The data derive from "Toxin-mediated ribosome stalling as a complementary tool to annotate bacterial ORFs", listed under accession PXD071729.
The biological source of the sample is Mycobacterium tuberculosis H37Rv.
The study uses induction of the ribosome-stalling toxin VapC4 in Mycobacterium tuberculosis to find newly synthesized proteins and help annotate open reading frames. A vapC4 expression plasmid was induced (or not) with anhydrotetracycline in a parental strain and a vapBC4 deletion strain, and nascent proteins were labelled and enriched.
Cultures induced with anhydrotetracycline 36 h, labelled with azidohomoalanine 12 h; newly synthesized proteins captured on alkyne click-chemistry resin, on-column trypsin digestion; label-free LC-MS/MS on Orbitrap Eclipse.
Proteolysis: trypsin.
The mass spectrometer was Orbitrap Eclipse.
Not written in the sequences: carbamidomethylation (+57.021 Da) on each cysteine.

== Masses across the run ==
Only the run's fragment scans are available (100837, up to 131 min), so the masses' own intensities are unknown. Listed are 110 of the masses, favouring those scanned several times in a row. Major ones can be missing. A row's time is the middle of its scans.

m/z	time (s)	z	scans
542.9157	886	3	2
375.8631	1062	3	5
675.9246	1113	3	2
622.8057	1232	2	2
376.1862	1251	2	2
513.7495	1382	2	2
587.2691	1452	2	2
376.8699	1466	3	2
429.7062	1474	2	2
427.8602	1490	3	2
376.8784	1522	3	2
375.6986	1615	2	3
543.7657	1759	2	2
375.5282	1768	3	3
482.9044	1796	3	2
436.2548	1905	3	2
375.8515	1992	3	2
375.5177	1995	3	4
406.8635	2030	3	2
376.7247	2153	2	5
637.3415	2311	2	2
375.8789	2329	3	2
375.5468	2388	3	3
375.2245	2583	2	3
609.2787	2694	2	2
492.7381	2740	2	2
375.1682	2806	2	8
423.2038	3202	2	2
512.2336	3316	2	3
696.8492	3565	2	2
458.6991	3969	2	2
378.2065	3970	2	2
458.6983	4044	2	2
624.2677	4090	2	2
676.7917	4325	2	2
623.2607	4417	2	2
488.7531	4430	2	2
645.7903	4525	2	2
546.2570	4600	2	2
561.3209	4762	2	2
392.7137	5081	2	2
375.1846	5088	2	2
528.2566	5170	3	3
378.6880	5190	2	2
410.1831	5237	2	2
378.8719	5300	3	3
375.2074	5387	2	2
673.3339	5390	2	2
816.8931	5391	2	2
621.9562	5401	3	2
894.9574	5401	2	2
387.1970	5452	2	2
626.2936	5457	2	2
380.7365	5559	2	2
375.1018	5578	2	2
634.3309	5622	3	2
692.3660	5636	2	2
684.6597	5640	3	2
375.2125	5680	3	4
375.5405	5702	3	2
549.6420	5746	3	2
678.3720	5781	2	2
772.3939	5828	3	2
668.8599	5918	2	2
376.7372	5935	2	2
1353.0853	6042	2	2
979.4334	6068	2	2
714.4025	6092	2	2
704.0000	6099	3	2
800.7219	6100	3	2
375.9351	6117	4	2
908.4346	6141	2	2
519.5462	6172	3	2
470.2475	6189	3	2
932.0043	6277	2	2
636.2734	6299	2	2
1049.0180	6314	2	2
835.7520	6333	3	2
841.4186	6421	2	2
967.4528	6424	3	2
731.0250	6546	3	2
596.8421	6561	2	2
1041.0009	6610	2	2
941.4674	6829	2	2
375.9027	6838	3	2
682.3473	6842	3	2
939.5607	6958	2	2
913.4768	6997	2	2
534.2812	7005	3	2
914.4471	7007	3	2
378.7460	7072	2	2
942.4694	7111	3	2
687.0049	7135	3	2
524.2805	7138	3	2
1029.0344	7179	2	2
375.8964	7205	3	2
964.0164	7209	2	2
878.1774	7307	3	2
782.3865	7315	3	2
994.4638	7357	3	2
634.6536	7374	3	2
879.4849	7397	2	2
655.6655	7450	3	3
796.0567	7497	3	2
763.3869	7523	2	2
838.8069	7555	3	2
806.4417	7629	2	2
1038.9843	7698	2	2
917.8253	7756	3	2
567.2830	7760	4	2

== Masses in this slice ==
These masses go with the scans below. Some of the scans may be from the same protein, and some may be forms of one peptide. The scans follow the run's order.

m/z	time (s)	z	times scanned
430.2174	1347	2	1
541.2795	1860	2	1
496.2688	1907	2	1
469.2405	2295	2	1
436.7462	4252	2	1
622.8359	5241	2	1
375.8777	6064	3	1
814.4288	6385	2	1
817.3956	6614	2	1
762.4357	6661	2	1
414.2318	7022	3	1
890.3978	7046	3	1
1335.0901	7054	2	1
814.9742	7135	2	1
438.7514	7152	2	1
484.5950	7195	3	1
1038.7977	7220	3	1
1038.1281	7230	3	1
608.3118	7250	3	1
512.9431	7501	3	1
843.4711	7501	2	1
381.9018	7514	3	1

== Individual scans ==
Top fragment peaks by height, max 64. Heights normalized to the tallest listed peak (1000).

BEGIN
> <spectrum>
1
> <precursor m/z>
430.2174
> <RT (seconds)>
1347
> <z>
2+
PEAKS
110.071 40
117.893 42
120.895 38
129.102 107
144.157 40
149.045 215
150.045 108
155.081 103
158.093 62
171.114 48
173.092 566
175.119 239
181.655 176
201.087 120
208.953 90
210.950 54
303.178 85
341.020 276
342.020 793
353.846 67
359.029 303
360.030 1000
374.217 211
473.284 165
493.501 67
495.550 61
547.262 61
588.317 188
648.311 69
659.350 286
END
Possible peptides:
1) AEADVAAGR 99%
Interpreted peaks: 158.09 = y1-NH3; 173.09 = a2; 175.12 = y1; 201.09 = b2; 303.18 = y3; 374.22 = y4; 473.28 = y5; 588.32 = y6; 659.35 = y7

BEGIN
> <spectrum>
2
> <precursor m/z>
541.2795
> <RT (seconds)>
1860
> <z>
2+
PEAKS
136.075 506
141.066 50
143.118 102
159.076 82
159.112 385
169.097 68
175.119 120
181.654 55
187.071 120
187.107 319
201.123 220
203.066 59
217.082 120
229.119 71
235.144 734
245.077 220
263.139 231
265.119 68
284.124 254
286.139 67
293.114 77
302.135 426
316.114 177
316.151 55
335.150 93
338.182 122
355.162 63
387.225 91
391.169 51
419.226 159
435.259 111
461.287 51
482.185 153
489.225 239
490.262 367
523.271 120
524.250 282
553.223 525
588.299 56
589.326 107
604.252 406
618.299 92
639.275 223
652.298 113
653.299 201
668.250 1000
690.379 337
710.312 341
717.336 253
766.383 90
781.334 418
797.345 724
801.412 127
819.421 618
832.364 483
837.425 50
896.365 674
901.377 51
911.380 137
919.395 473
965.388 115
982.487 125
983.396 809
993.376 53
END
Possible peptides:
1) VYETVAGSGAK 99%
Interpreted peaks: 136.08 = immonium Y; 201.12 = y2-NH3; 235.14 = a2; 263.14 = b2; 419.23 = y5; 490.26 = y6; 589.33 = y7; 690.38 = y8; 801.41 = y9-H2O; 819.42 = y9; 982.49 = y10
Likely co-fragmented peptide: VSDLDAM[+15.9949]CR (2+, m/z 541.73): 175.12 = y1; 187.11 = b2; 302.14 = b3; 335.15 = y2; 482.19 = y3; 553.22 = y4; 668.25 = y5; 781.33 = y6; 896.37 = y7; 983.40 = y8

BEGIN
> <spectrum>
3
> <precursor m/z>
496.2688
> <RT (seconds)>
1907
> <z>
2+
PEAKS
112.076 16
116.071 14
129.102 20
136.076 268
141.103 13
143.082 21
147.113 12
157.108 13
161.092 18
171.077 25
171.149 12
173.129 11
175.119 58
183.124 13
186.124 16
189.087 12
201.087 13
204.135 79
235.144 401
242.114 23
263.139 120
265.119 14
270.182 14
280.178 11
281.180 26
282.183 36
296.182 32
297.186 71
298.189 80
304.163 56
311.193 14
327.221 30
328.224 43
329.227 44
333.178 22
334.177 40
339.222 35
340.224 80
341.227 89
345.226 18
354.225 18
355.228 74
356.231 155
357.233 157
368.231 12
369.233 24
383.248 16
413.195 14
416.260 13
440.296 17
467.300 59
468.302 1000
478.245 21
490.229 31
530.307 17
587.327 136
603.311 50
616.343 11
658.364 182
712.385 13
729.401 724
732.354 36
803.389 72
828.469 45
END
Possible peptides:
1) YVAAGNAAVR 99%
Interpreted peaks: 136.08 = immonium Y; 143.08 = int. AA; 157.11 = y1-H2O; 175.12 = y1; 235.14 = a2; 263.14 = b2; 334.18 = b3; 345.23 = y3; 416.26 = y4; 530.31 = y5; 587.33 = y6; 658.36 = y7; 729.40 = y8; 828.47 = y9
Likely co-fragmented peptide: STAELADER (2+, m/z 496.24): 189.09 = b2; 304.16 = y2; 490.23 = y4; 603.31 = y5; 732.35 = y6; 803.39 = y7

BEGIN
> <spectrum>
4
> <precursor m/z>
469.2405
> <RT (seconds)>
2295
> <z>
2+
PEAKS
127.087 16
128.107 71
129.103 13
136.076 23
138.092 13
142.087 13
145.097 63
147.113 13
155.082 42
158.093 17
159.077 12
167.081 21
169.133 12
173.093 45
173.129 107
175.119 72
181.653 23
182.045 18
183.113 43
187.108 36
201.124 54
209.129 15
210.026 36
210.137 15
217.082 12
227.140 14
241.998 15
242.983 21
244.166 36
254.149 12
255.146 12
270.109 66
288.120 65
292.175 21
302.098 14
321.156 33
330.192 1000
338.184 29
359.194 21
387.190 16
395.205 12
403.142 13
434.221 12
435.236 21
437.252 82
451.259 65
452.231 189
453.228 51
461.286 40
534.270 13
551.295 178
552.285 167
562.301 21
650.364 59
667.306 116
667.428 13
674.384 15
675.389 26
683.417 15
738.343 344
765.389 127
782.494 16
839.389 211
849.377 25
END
Possible peptides:
1) ATDVVGGYR 99%
Interpreted peaks: 136.08 = immonium Y; 145.10 = a2; 155.08 = b2-H2O; 158.09 = y1-NH3; 173.09 = b2; 175.12 = y1; 270.11 = b3-H2O; 288.12 = b3; 321.16 = y2-NH3; 338.18 = y2; 359.19 = a4; 387.19 = b4; 395.21 = y3; 452.23 = y4; 534.27 = y5-NH3; 551.30 = y5; 650.36 = y6; 765.39 = y7
Likely co-fragmented peptide: VTADDVYR (2+, m/z 469.73): 201.12 = b2; 437.25 = y3; 667.31 = y5; 738.34 = y6; 839.39 = y7

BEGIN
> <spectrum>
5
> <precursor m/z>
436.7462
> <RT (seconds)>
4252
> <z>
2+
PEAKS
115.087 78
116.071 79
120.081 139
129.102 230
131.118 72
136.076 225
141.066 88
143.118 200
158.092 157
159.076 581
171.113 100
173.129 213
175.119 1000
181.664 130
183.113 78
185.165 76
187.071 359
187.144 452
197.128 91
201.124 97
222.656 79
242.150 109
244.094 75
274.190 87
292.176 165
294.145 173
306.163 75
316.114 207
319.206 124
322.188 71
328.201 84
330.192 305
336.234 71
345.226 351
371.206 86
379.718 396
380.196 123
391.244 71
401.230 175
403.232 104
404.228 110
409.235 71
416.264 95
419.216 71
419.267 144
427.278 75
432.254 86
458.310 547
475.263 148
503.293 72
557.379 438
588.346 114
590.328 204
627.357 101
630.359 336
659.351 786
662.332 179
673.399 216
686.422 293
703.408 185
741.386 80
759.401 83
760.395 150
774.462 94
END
Possible peptides:
1) DAEVIAVR 99%
Interpreted peaks: 158.09 = y1-NH3; 159.08 = a2; 175.12 = y1; 187.07 = b2; 274.19 = y2; 316.11 = b3; 328.20 = y3-NH3; 345.23 = y3; 458.31 = y4; 557.38 = y5; 686.42 = y6

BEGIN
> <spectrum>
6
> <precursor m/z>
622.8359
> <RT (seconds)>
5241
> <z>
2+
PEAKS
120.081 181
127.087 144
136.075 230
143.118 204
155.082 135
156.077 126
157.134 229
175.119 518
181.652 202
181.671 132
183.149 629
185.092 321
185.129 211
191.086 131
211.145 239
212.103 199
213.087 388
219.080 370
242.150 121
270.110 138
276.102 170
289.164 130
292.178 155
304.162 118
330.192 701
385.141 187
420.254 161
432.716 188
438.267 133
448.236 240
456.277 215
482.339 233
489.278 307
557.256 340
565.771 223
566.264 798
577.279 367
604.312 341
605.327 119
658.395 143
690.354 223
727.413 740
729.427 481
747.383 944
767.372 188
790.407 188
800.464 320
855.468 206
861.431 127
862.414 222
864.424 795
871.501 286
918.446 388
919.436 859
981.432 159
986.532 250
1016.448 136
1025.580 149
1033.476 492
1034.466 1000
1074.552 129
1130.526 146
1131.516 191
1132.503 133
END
Possible peptides:
1) AVPIPYN[+0.9840]GSVAR 98%
Interpreted peaks: 136.08 = immonium Y; 143.12 = a2; 175.12 = y1; 432.72 = y8(2+); 489.28 = y5; 604.31 = y6; 767.37 = y7; 864.42 = y8; 1074.55 = y10

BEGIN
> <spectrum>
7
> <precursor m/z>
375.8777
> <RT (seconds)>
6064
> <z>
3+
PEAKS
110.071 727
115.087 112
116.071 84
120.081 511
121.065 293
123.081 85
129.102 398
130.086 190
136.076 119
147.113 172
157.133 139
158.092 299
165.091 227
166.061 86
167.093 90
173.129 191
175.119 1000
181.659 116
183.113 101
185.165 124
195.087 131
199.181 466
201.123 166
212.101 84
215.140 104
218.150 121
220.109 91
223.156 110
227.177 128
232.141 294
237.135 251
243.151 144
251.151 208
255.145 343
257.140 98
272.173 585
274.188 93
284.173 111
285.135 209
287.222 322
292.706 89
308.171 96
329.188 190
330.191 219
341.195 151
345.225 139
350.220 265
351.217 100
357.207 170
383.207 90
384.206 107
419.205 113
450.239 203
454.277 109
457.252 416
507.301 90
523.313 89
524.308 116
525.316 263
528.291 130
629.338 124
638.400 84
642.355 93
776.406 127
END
Possible peptides:
1) LVHFTAGQPR 99%
Interpreted peaks: 110.07 = immonium H; 120.08 = immonium F; 158.09 = y1-NH3; 175.12 = y1; 185.17 = a2; 255.15 = y2-NH3; 272.17 = y2; 350.22 = b3; 383.21 = y3-NH3; 384.21 = int. VHF; 457.25 = y4; 528.29 = y5; 629.34 = y6; 776.41 = y7

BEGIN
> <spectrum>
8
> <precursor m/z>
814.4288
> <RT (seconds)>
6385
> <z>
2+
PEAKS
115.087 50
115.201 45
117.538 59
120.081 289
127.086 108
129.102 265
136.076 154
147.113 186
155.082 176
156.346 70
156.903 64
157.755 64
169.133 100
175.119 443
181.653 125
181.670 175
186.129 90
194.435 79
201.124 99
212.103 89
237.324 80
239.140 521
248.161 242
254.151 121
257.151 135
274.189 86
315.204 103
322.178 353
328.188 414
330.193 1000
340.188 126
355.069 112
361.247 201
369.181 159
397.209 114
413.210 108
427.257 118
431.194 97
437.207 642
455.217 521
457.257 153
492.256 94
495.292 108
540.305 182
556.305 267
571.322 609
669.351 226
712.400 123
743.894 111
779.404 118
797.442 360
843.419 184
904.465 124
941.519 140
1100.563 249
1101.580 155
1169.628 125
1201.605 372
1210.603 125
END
Possible peptides:
1) [+42.0106]-TIAVTGSIATDHLMR 99%
Interpreted peaks: 175.12 = y1; 239.14 = b2-H2O; 257.15 = b2; 328.19 = b3; 413.21 = y7-H2O(2+); 427.26 = b4; 556.31 = y4; 843.42 = y7; 1100.56 = y10; 1201.61 = y11

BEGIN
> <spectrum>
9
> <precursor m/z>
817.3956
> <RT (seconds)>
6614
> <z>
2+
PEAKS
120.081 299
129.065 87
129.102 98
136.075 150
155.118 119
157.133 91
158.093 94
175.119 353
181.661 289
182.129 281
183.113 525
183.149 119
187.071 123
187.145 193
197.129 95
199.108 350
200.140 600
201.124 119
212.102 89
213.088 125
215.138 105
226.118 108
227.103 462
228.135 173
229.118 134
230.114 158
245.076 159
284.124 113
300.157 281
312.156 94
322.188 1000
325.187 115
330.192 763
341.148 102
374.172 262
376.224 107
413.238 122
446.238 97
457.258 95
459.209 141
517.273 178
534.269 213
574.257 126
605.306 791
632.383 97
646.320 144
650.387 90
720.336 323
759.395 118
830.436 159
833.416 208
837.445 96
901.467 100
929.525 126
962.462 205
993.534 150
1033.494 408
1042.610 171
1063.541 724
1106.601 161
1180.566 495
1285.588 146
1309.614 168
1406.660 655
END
Possible peptides:
1) QVPEFAELDAPDFR 99%
Interpreted peaks: 120.08 = immonium F; 158.09 = y1-NH3; 175.12 = y1; 187.07 = int. DA; 197.13 = int. VP; 199.11 = int. PE-CO; 200.14 = a2; 201.12 = int. LD-CO; 213.09 = int. PD; 227.10 = int. PE; 228.14 = b2; 229.12 = int. LD; 284.12 = int. DAP; 300.16 = int. LDA; 322.19 = y2; 325.19 = b3; 374.17 = int. PEF; 534.27 = y4; 605.31 = y5; 720.34 = y6; 833.42 = y7; 962.46 = y8; 1033.49 = y9; 1180.57 = y10; 1309.61 = y11; 1406.66 = y12

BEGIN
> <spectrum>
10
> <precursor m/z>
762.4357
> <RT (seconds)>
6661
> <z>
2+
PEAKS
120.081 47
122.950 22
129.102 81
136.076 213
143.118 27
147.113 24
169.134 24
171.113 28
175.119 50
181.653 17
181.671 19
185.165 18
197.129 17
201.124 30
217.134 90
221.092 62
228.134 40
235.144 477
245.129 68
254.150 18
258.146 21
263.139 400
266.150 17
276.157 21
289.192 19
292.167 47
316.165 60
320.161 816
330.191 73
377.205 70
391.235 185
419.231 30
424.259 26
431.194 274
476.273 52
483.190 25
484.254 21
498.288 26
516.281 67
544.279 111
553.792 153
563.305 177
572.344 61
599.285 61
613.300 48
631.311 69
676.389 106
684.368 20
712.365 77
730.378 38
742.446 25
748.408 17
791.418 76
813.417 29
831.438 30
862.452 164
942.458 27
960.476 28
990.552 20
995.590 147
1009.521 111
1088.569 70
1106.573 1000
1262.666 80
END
Possible peptides:
1) AVGLGMPGVGLPVSAAK 65%
Interpreted peaks: 129.10 = y1-H2O; 143.12 = a2; 147.11 = y1; 171.11 = b2; 201.12 = y2-NH3; 228.13 = b3; 572.34 = y6; 742.45 = y8; 995.59 = y11

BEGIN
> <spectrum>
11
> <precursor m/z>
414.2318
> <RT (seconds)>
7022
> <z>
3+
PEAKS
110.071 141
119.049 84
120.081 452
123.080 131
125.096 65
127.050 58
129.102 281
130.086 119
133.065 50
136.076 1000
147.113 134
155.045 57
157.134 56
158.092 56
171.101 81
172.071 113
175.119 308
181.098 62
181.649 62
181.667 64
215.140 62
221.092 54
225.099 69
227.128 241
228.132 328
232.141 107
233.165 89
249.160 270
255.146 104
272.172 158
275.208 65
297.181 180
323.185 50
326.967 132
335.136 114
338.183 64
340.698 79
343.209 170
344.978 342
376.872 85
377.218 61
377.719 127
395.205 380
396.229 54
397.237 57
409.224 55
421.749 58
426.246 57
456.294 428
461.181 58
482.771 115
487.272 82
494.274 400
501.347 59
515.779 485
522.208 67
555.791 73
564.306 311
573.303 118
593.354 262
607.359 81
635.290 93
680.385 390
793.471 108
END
Possible peptides:
1) LYGNLSHLAPR 99%
Interpreted peaks: 110.07 = immonium H; 136.08 = immonium Y; 158.09 = y1-NH3; 172.07 = int. GN; 175.12 = y1; 221.09 = int. YG; 225.10 = int. SH; 249.16 = a2; 255.15 = y2-NH3; 272.17 = y2; 297.18 = y5(2+); 335.14 = int. YGN; 338.18 = int. LSH; 340.70 = y6(2+); 343.21 = y3; 397.24 = y7(2+); 456.29 = y4; 482.77 = y9(2+); 555.79 = y10-NH3(2+); 564.31 = y10(2+); 593.35 = y5; 680.39 = y6; 793.47 = y7

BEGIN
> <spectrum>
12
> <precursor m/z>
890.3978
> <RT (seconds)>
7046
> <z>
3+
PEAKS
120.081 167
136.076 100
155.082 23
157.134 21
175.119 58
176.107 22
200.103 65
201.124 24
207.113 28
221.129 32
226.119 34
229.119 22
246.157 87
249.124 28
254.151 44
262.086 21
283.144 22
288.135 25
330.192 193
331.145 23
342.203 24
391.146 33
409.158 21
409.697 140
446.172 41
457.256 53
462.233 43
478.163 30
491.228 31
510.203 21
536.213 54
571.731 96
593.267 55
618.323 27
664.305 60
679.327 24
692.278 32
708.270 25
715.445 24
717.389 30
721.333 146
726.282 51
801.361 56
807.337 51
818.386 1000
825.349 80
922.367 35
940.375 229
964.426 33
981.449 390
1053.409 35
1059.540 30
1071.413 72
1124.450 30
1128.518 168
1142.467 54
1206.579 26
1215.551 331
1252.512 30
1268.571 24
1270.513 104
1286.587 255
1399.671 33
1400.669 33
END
Possible peptides:
1) FTCTTDVDMAQIASFYPGAMSEAR 99%
Interpreted peaks: 120.08 = immonium F; 136.08 = immonium Y; 155.08 = int. PG; 175.12 = y1; 200.10 = int. AQ; 221.13 = a2; 226.12 = int. PGA; 246.16 = y2; 249.12 = b2; 262.09 = int. TC; 288.14 = y5-H2O(2+); 331.15 = int. MAQ; 391.15 = b3-H2O; 409.16 = b3; 409.70 = y8(2+); 446.17 = int. DMAQ; 462.23 = y4; 478.16 = int. CTTD; 491.23 = y9(2+); 510.20 = b4; 664.31 = y6; 708.27 = b6-H2O; 721.33 = y7; 726.28 = b6; 801.36 = y8-NH3; 807.34 = b7-H2O; 818.39 = y8; 825.35 = b7; 922.37 = b8-H2O; 940.38 = b8; 964.43 = y9-NH3; 981.45 = y9; 1053.41 = b9-H2O; 1071.41 = b9; 1124.45 = b10-H2O; 1128.52 = y10; 1215.55 = y11; 1252.51 = b11-H2O; 1268.57 = y12-H2O; 1270.51 = b11; 1286.59 = y12; 1399.67 = y13; 1400.67 = y13 M+1

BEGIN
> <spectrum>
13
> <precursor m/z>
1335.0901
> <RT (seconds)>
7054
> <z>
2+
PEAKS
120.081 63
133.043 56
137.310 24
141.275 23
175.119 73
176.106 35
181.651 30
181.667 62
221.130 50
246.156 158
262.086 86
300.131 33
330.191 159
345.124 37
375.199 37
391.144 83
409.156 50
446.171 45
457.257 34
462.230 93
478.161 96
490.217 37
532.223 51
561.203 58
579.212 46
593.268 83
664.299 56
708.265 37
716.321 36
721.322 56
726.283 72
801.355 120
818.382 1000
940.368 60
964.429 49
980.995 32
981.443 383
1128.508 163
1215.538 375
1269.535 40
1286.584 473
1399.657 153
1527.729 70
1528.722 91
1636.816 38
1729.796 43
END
The same neutral mass as scan 12, at another charge and at about the same time. The peaks in common include that scan's y6, y7, y8, y9, y10, y11, y12 and y13.
Possible peptides:
1) FTCTTDVDMAQIASFYPGAMSEAR 99%
Interpreted peaks: 120.08 = immonium F; 133.04 = immonium C(cam); 175.12 = y1; 221.13 = a2; 246.16 = y2; 262.09 = int. TC; 375.20 = y3; 391.14 = b3-H2O; 409.16 = b3; 446.17 = int. DMAQ; 462.23 = y4; 478.16 = int. CTTD; 593.27 = y5; 664.30 = y6; 708.27 = b6-H2O; 721.32 = y7; 726.28 = b6; 801.36 = y8-NH3; 818.38 = y8; 940.37 = b8; 964.43 = y9-NH3; 981.44 = y9; 1128.51 = y10; 1215.54 = y11; 1269.54 = y12-NH3; 1286.58 = y12; 1399.66 = y13; 1527.73 = y14; 1528.72 = y14 M+1; 1729.80 = y16

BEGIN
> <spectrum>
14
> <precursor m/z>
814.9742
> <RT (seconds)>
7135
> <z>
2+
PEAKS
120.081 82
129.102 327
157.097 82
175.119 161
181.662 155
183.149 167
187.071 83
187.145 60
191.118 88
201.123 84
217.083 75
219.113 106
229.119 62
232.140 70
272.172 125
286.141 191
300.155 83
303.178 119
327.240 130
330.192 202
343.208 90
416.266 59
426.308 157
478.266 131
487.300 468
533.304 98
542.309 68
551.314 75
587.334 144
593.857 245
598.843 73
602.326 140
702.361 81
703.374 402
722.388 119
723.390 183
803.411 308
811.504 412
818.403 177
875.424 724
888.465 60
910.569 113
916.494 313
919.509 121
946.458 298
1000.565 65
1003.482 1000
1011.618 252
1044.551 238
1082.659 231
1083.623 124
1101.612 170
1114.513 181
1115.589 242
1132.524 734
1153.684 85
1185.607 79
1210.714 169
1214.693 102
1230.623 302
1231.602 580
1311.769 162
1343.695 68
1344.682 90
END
Possible peptides:
1) FAVTGAATVPVVLVER 99%
Interpreted peaks: 120.08 = immonium F; 175.12 = y1; 191.12 = a2; 219.11 = b2; 811.50 = y7; 910.57 = y8; 1011.62 = y9; 1082.66 = y10; 1153.68 = y11; 1210.71 = y12; 1311.77 = y13
Likely co-fragmented peptide: KVVVTKDETTIVEGAGDTDAIAGR (3+, m/z 815.77): 232.14 = y2; 303.18 = y3; 327.24 = b3; 426.31 = b4; 487.30 = y5; 602.33 = y6; 703.37 = y7; 818.40 = y8; 875.42 = y9; 946.46 = y10; 1000.57 = b9; 1003.48 = y11; 1101.61 = b10; 1132.52 = y12; 1214.69 = b11; 1344.68 = y14

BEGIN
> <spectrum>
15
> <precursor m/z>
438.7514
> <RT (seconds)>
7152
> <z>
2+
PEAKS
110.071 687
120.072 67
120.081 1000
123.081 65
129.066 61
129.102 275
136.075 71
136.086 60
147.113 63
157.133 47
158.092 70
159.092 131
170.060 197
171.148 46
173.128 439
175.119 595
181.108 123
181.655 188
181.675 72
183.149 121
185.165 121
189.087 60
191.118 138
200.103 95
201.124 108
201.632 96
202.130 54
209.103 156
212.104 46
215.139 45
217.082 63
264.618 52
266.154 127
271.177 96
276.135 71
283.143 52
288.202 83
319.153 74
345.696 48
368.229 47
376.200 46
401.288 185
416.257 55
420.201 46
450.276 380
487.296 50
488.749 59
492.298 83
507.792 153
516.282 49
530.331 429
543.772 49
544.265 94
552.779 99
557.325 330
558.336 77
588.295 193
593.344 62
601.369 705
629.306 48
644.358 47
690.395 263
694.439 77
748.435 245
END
Possible peptides:
1) GAFAELLR 99%
Interpreted peaks: 120.08 = immonium F; 129.07 = b2; 158.09 = y1-NH3; 175.12 = y1; 271.18 = y2-NH3; 276.14 = b3; 288.20 = y2; 401.29 = y3; 530.33 = y4; 601.37 = y5; 748.44 = y6

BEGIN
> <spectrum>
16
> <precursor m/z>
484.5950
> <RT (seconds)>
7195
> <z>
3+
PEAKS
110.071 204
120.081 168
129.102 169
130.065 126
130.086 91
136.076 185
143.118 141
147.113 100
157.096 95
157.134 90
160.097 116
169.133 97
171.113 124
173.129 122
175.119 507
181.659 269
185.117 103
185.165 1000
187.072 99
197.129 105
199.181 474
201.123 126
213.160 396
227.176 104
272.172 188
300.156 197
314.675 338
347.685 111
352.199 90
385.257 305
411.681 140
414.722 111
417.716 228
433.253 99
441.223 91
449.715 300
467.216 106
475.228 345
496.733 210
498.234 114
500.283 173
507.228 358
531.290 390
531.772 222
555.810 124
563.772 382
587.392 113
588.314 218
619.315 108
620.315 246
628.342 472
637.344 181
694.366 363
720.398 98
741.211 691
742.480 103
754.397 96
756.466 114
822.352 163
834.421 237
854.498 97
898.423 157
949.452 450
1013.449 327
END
Possible peptides:
1) LVLIDGM[+15.9949]GHDLPR 99%
Interpreted peaks: 110.07 = immonium H; 175.12 = y1; 185.17 = a2; 213.16 = b2; 272.17 = y2; 347.69 = y6(2+); 385.26 = y3; 417.72 = y8-CH4SO(2+); 449.72 = y8(2+); 475.23 = y9-CH4SO(2+); 500.28 = y4; 507.23 = y9(2+); 531.77 = y10-CH4SO(2+); 563.77 = y10(2+); 588.31 = y11-CH4SO(2+); 620.32 = y11(2+); 637.34 = y5; 694.37 = y6; 834.42 = y8-CH4SO; 898.42 = y8; 949.45 = y9-CH4SO; 1013.45 = y9

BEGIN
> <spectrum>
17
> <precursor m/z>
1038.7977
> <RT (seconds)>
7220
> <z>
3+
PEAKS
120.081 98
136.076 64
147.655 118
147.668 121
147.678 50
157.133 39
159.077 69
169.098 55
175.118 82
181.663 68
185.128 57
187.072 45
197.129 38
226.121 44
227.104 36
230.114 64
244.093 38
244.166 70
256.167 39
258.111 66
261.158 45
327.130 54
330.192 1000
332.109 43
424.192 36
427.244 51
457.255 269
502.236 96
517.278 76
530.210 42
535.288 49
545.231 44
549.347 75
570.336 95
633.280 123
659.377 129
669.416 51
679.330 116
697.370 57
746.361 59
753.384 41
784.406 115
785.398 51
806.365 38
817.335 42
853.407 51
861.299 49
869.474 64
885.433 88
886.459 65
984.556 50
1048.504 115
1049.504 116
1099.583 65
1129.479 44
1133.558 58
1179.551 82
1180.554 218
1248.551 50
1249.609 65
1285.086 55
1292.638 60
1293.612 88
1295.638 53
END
Possible peptides:
1) SAAADEPAVECGGDDNLFIMYTSGTTGHPK as its M+3 isotope 90%
Interpreted peaks: 120.08 = immonium F; 136.08 = immonium Y; 159.08 = b2; 230.11 = b3; 244.17 = y2; 697.37 = y7; 784.41 = y8; 885.43 = y9; 1048.50 = y10; 1049.50 = y10 M+1; 1179.55 = y11; 1180.55 = y11 M+1; 1292.64 = y12

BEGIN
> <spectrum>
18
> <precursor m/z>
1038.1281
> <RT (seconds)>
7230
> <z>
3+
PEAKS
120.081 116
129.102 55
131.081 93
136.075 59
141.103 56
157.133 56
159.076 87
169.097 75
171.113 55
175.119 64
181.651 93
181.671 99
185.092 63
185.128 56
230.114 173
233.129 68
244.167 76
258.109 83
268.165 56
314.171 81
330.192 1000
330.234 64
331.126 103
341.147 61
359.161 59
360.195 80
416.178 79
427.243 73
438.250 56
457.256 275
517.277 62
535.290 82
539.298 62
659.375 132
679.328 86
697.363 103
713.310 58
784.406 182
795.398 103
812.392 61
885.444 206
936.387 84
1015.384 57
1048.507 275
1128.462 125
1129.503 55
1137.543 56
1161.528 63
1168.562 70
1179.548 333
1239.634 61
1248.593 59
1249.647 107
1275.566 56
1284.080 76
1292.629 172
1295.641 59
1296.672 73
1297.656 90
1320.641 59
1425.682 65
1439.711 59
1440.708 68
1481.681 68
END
Possible peptides:
1) SAAADEPAVECGGDDNLFIMYTSGTTGHPK as its M+1 isotope 99%
Interpreted peaks: 120.08 = immonium F; 129.10 = y1-H2O; 131.08 = a2; 136.08 = immonium Y; 159.08 = b2; 230.11 = b3; 244.17 = y2; 258.11 = int. AAD; 268.17 = int. PAV; 416.18 = b5; 438.25 = y4; 539.30 = y5; 697.36 = y7; 713.31 = b8; 784.41 = y8; 812.39 = b9; 885.44 = y9; 1048.51 = y10; 1161.53 = y11-H2O; 1179.55 = y11; 1275.57 = y24-NH3(2+); 1284.08 = y24(2+); 1292.63 = y12; 1439.71 = y13; 1440.71 = y13 M+1

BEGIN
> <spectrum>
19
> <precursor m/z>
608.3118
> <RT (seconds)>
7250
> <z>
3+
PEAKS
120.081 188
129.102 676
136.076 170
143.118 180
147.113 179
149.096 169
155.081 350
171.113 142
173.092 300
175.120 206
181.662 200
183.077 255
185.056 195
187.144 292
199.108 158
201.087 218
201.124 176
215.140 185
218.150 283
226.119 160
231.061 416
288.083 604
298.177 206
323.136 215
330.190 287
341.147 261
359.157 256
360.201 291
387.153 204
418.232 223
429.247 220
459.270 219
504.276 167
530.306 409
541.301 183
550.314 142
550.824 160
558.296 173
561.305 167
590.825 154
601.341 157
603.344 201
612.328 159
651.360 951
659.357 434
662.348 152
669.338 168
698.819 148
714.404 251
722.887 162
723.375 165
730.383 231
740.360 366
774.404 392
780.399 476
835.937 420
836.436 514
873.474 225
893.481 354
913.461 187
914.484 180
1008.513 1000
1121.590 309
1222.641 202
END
Possible peptides:
1) DDGVLTTIDIEPEHLR 99%
Interpreted peaks: 175.12 = y1; 231.06 = b2; 288.08 = b3; 359.16 = a4; 387.15 = b4; 561.31 = y9(2+); 651.36 = y5; 662.35 = y11(2+); 780.40 = y6; 893.48 = y7; 1008.51 = y8; 1121.59 = y9; 1222.64 = y10

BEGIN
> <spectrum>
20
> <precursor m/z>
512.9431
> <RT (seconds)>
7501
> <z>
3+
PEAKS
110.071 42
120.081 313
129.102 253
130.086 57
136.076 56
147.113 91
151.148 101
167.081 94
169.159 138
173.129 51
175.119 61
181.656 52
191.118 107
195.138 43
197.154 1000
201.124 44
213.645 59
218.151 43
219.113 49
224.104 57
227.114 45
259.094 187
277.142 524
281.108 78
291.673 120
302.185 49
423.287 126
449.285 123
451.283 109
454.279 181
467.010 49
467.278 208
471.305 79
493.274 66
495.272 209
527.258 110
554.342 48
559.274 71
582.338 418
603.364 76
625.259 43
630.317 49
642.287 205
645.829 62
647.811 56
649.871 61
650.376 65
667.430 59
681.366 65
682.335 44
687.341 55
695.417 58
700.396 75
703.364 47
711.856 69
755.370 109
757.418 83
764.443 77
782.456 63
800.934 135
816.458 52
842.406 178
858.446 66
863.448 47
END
Possible peptides:
1) SRPLQISLDGHDAK 99%
Interpreted peaks: 110.07 = immonium H; 129.10 = y1-H2O; 130.09 = y1-NH3; 147.11 = y1; 201.12 = y2-NH3; 218.15 = y2; 227.11 = b2-NH3; 291.67 = b5(2+); 454.28 = b4; 527.26 = y5; 554.34 = a5; 582.34 = b5; 625.26 = y6-NH3; 642.29 = y6; 667.43 = a6; 687.34 = b13-NH3(2+); 695.42 = b6; 755.37 = y7; 764.44 = b7-H2O; 782.46 = b7; 842.41 = y8

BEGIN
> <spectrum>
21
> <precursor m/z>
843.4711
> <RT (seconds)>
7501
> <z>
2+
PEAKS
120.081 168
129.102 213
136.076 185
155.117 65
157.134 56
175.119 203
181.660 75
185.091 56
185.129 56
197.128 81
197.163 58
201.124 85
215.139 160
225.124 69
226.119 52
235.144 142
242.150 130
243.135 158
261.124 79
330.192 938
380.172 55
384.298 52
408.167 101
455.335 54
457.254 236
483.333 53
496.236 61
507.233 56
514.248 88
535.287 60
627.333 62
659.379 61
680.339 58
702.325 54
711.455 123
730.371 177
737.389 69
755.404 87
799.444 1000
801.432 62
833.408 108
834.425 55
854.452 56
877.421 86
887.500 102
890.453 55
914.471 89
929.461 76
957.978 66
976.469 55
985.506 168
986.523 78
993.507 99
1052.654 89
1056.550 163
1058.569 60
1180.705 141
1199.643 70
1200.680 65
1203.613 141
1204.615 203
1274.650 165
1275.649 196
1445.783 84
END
Possible peptides:
1) KLGLAFAADPSQQLAR 99%
Interpreted peaks: 120.08 = immonium F; 175.12 = y1; 242.15 = int. GLA; 455.34 = a5; 483.33 = b5; 799.44 = y7; 887.50 = b9; 914.47 = y8; 985.51 = y9; 1056.55 = y10; 1199.64 = b12; 1203.61 = y11; 1204.62 = y11 M+1; 1274.65 = y12; 1275.65 = y12 M+1

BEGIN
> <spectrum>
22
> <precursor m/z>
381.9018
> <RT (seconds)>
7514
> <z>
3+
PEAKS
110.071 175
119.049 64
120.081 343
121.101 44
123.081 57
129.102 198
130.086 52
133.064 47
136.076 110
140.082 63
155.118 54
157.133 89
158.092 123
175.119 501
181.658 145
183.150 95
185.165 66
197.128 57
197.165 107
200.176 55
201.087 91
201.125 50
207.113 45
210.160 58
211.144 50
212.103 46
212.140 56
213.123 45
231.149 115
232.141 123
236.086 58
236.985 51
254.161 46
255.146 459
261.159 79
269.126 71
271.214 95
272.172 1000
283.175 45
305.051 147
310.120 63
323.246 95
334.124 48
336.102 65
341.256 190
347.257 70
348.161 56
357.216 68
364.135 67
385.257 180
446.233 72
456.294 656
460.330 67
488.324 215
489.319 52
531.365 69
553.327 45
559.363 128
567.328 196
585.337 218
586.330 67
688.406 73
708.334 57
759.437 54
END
Possible peptides:
1) KVIFAEAIPR 99%
Interpreted peaks: 120.08 = immonium F; 158.09 = y1-NH3; 175.12 = y1; 200.18 = a2; 201.09 = int. AE; 210.16 = b2-H2O; 211.14 = b2-NH3; 254.16 = y2-H2O; 255.15 = y2-NH3; 261.16 = int. IF; 272.17 = y2; 323.25 = b3-H2O; 341.26 = b3; 385.26 = y3; 456.29 = y4; 460.33 = a4; 488.32 = b4; 531.37 = a5; 559.36 = b5; 567.33 = y5-H2O; 585.34 = y5; 688.41 = b6; 759.44 = b7

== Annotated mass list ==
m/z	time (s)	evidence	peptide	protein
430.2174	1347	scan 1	AEADVAAGR	Possible alanine rich dehydrogenase (I6YAU3)
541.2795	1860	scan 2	VYETVAGSGAK	pimA
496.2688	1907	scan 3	YVAAGNAAVR	pimA
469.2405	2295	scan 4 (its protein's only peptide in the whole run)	ATDVVGGYR	Rhodanese domain-containing protein (O53414) (rests on one peptide)
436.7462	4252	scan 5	DAEVIAVR	Rv1220c
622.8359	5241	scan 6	AVPIPYN[+0.9840]GSVAR	pimA
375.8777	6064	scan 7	LVHFTAGQPR	miaB
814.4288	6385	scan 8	[+42.0106]-TIAVTGSIATDHLMR	adoK
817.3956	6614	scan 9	QVPEFAELDAPDFR	fadD13
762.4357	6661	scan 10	AVGLGMPGVGLPVSAAK (uncertain)	miaB, if the peptide is right
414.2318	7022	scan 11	LYGNLSHLAPR	miaB
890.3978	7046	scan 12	FTCTTDVDMAQIASFYPGAMSEAR	adoK
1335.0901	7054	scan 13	FTCTTDVDMAQIASFYPGAMSEAR	adoK
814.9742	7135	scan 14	FAVTGAATVPVVLVER	fadD3
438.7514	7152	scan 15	GAFAELLR	miaB
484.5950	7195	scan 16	LVLIDGM[+15.9949]GHDLPR	lipG
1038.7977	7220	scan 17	SAAADEPAVECGGDDNLFIMYTSGTTGHPK as its M+3 isotope	fadD13
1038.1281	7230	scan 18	SAAADEPAVECGGDDNLFIMYTSGTTGHPK as its M+1 isotope	fadD13
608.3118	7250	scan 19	DDGVLTTIDIEPEHLR	Rv1220c
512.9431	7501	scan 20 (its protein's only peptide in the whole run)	SRPLQISLDGHDAK	rpfB (rests on one peptide)
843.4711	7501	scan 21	KLGLAFAADPSQQLAR	adoK
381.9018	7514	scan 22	KVIFAEAIPR	fadD13

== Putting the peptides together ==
- Scans 2, 3 and 6: 3 peptides of Phosphatidyl-myo-inositol mannosyltransferase (pimA, P9WMZ5). These scans cover residues 57-68, 340-349 and 363-373 of its 378 residues.
- Scans 5 and 19: 2 peptides of Probable O-methyltransferase Rv1220c (Rv1220c, P9WJZ7). These scans cover residues 91-106 and 188-195 of its 224 residues.
- Scans 7, 11 and 15: 3 peptides of tRNA-2-methylthio-N(6)-dimethylallyladenosine synthase (miaB, P9WK05). These scans cover residues 113-123, 274-281 and 470-479 of its 545 residues. Scan 10 may belong here too.
- Scans 8, 12, 13 and 21: 3 peptides of Adenosine kinase (adoK, P9WID5). These scans cover residues 2-16, 102-125 and 161-176 of its 324 residues.
- Scans 9, 17, 18 and 22: 3 peptides of Long-chain-fatty-acid--CoA ligase FadD13 (fadD13, P9WQ37). These scans cover residues 143-172, 260-273 and 473-482 of its 503 residues.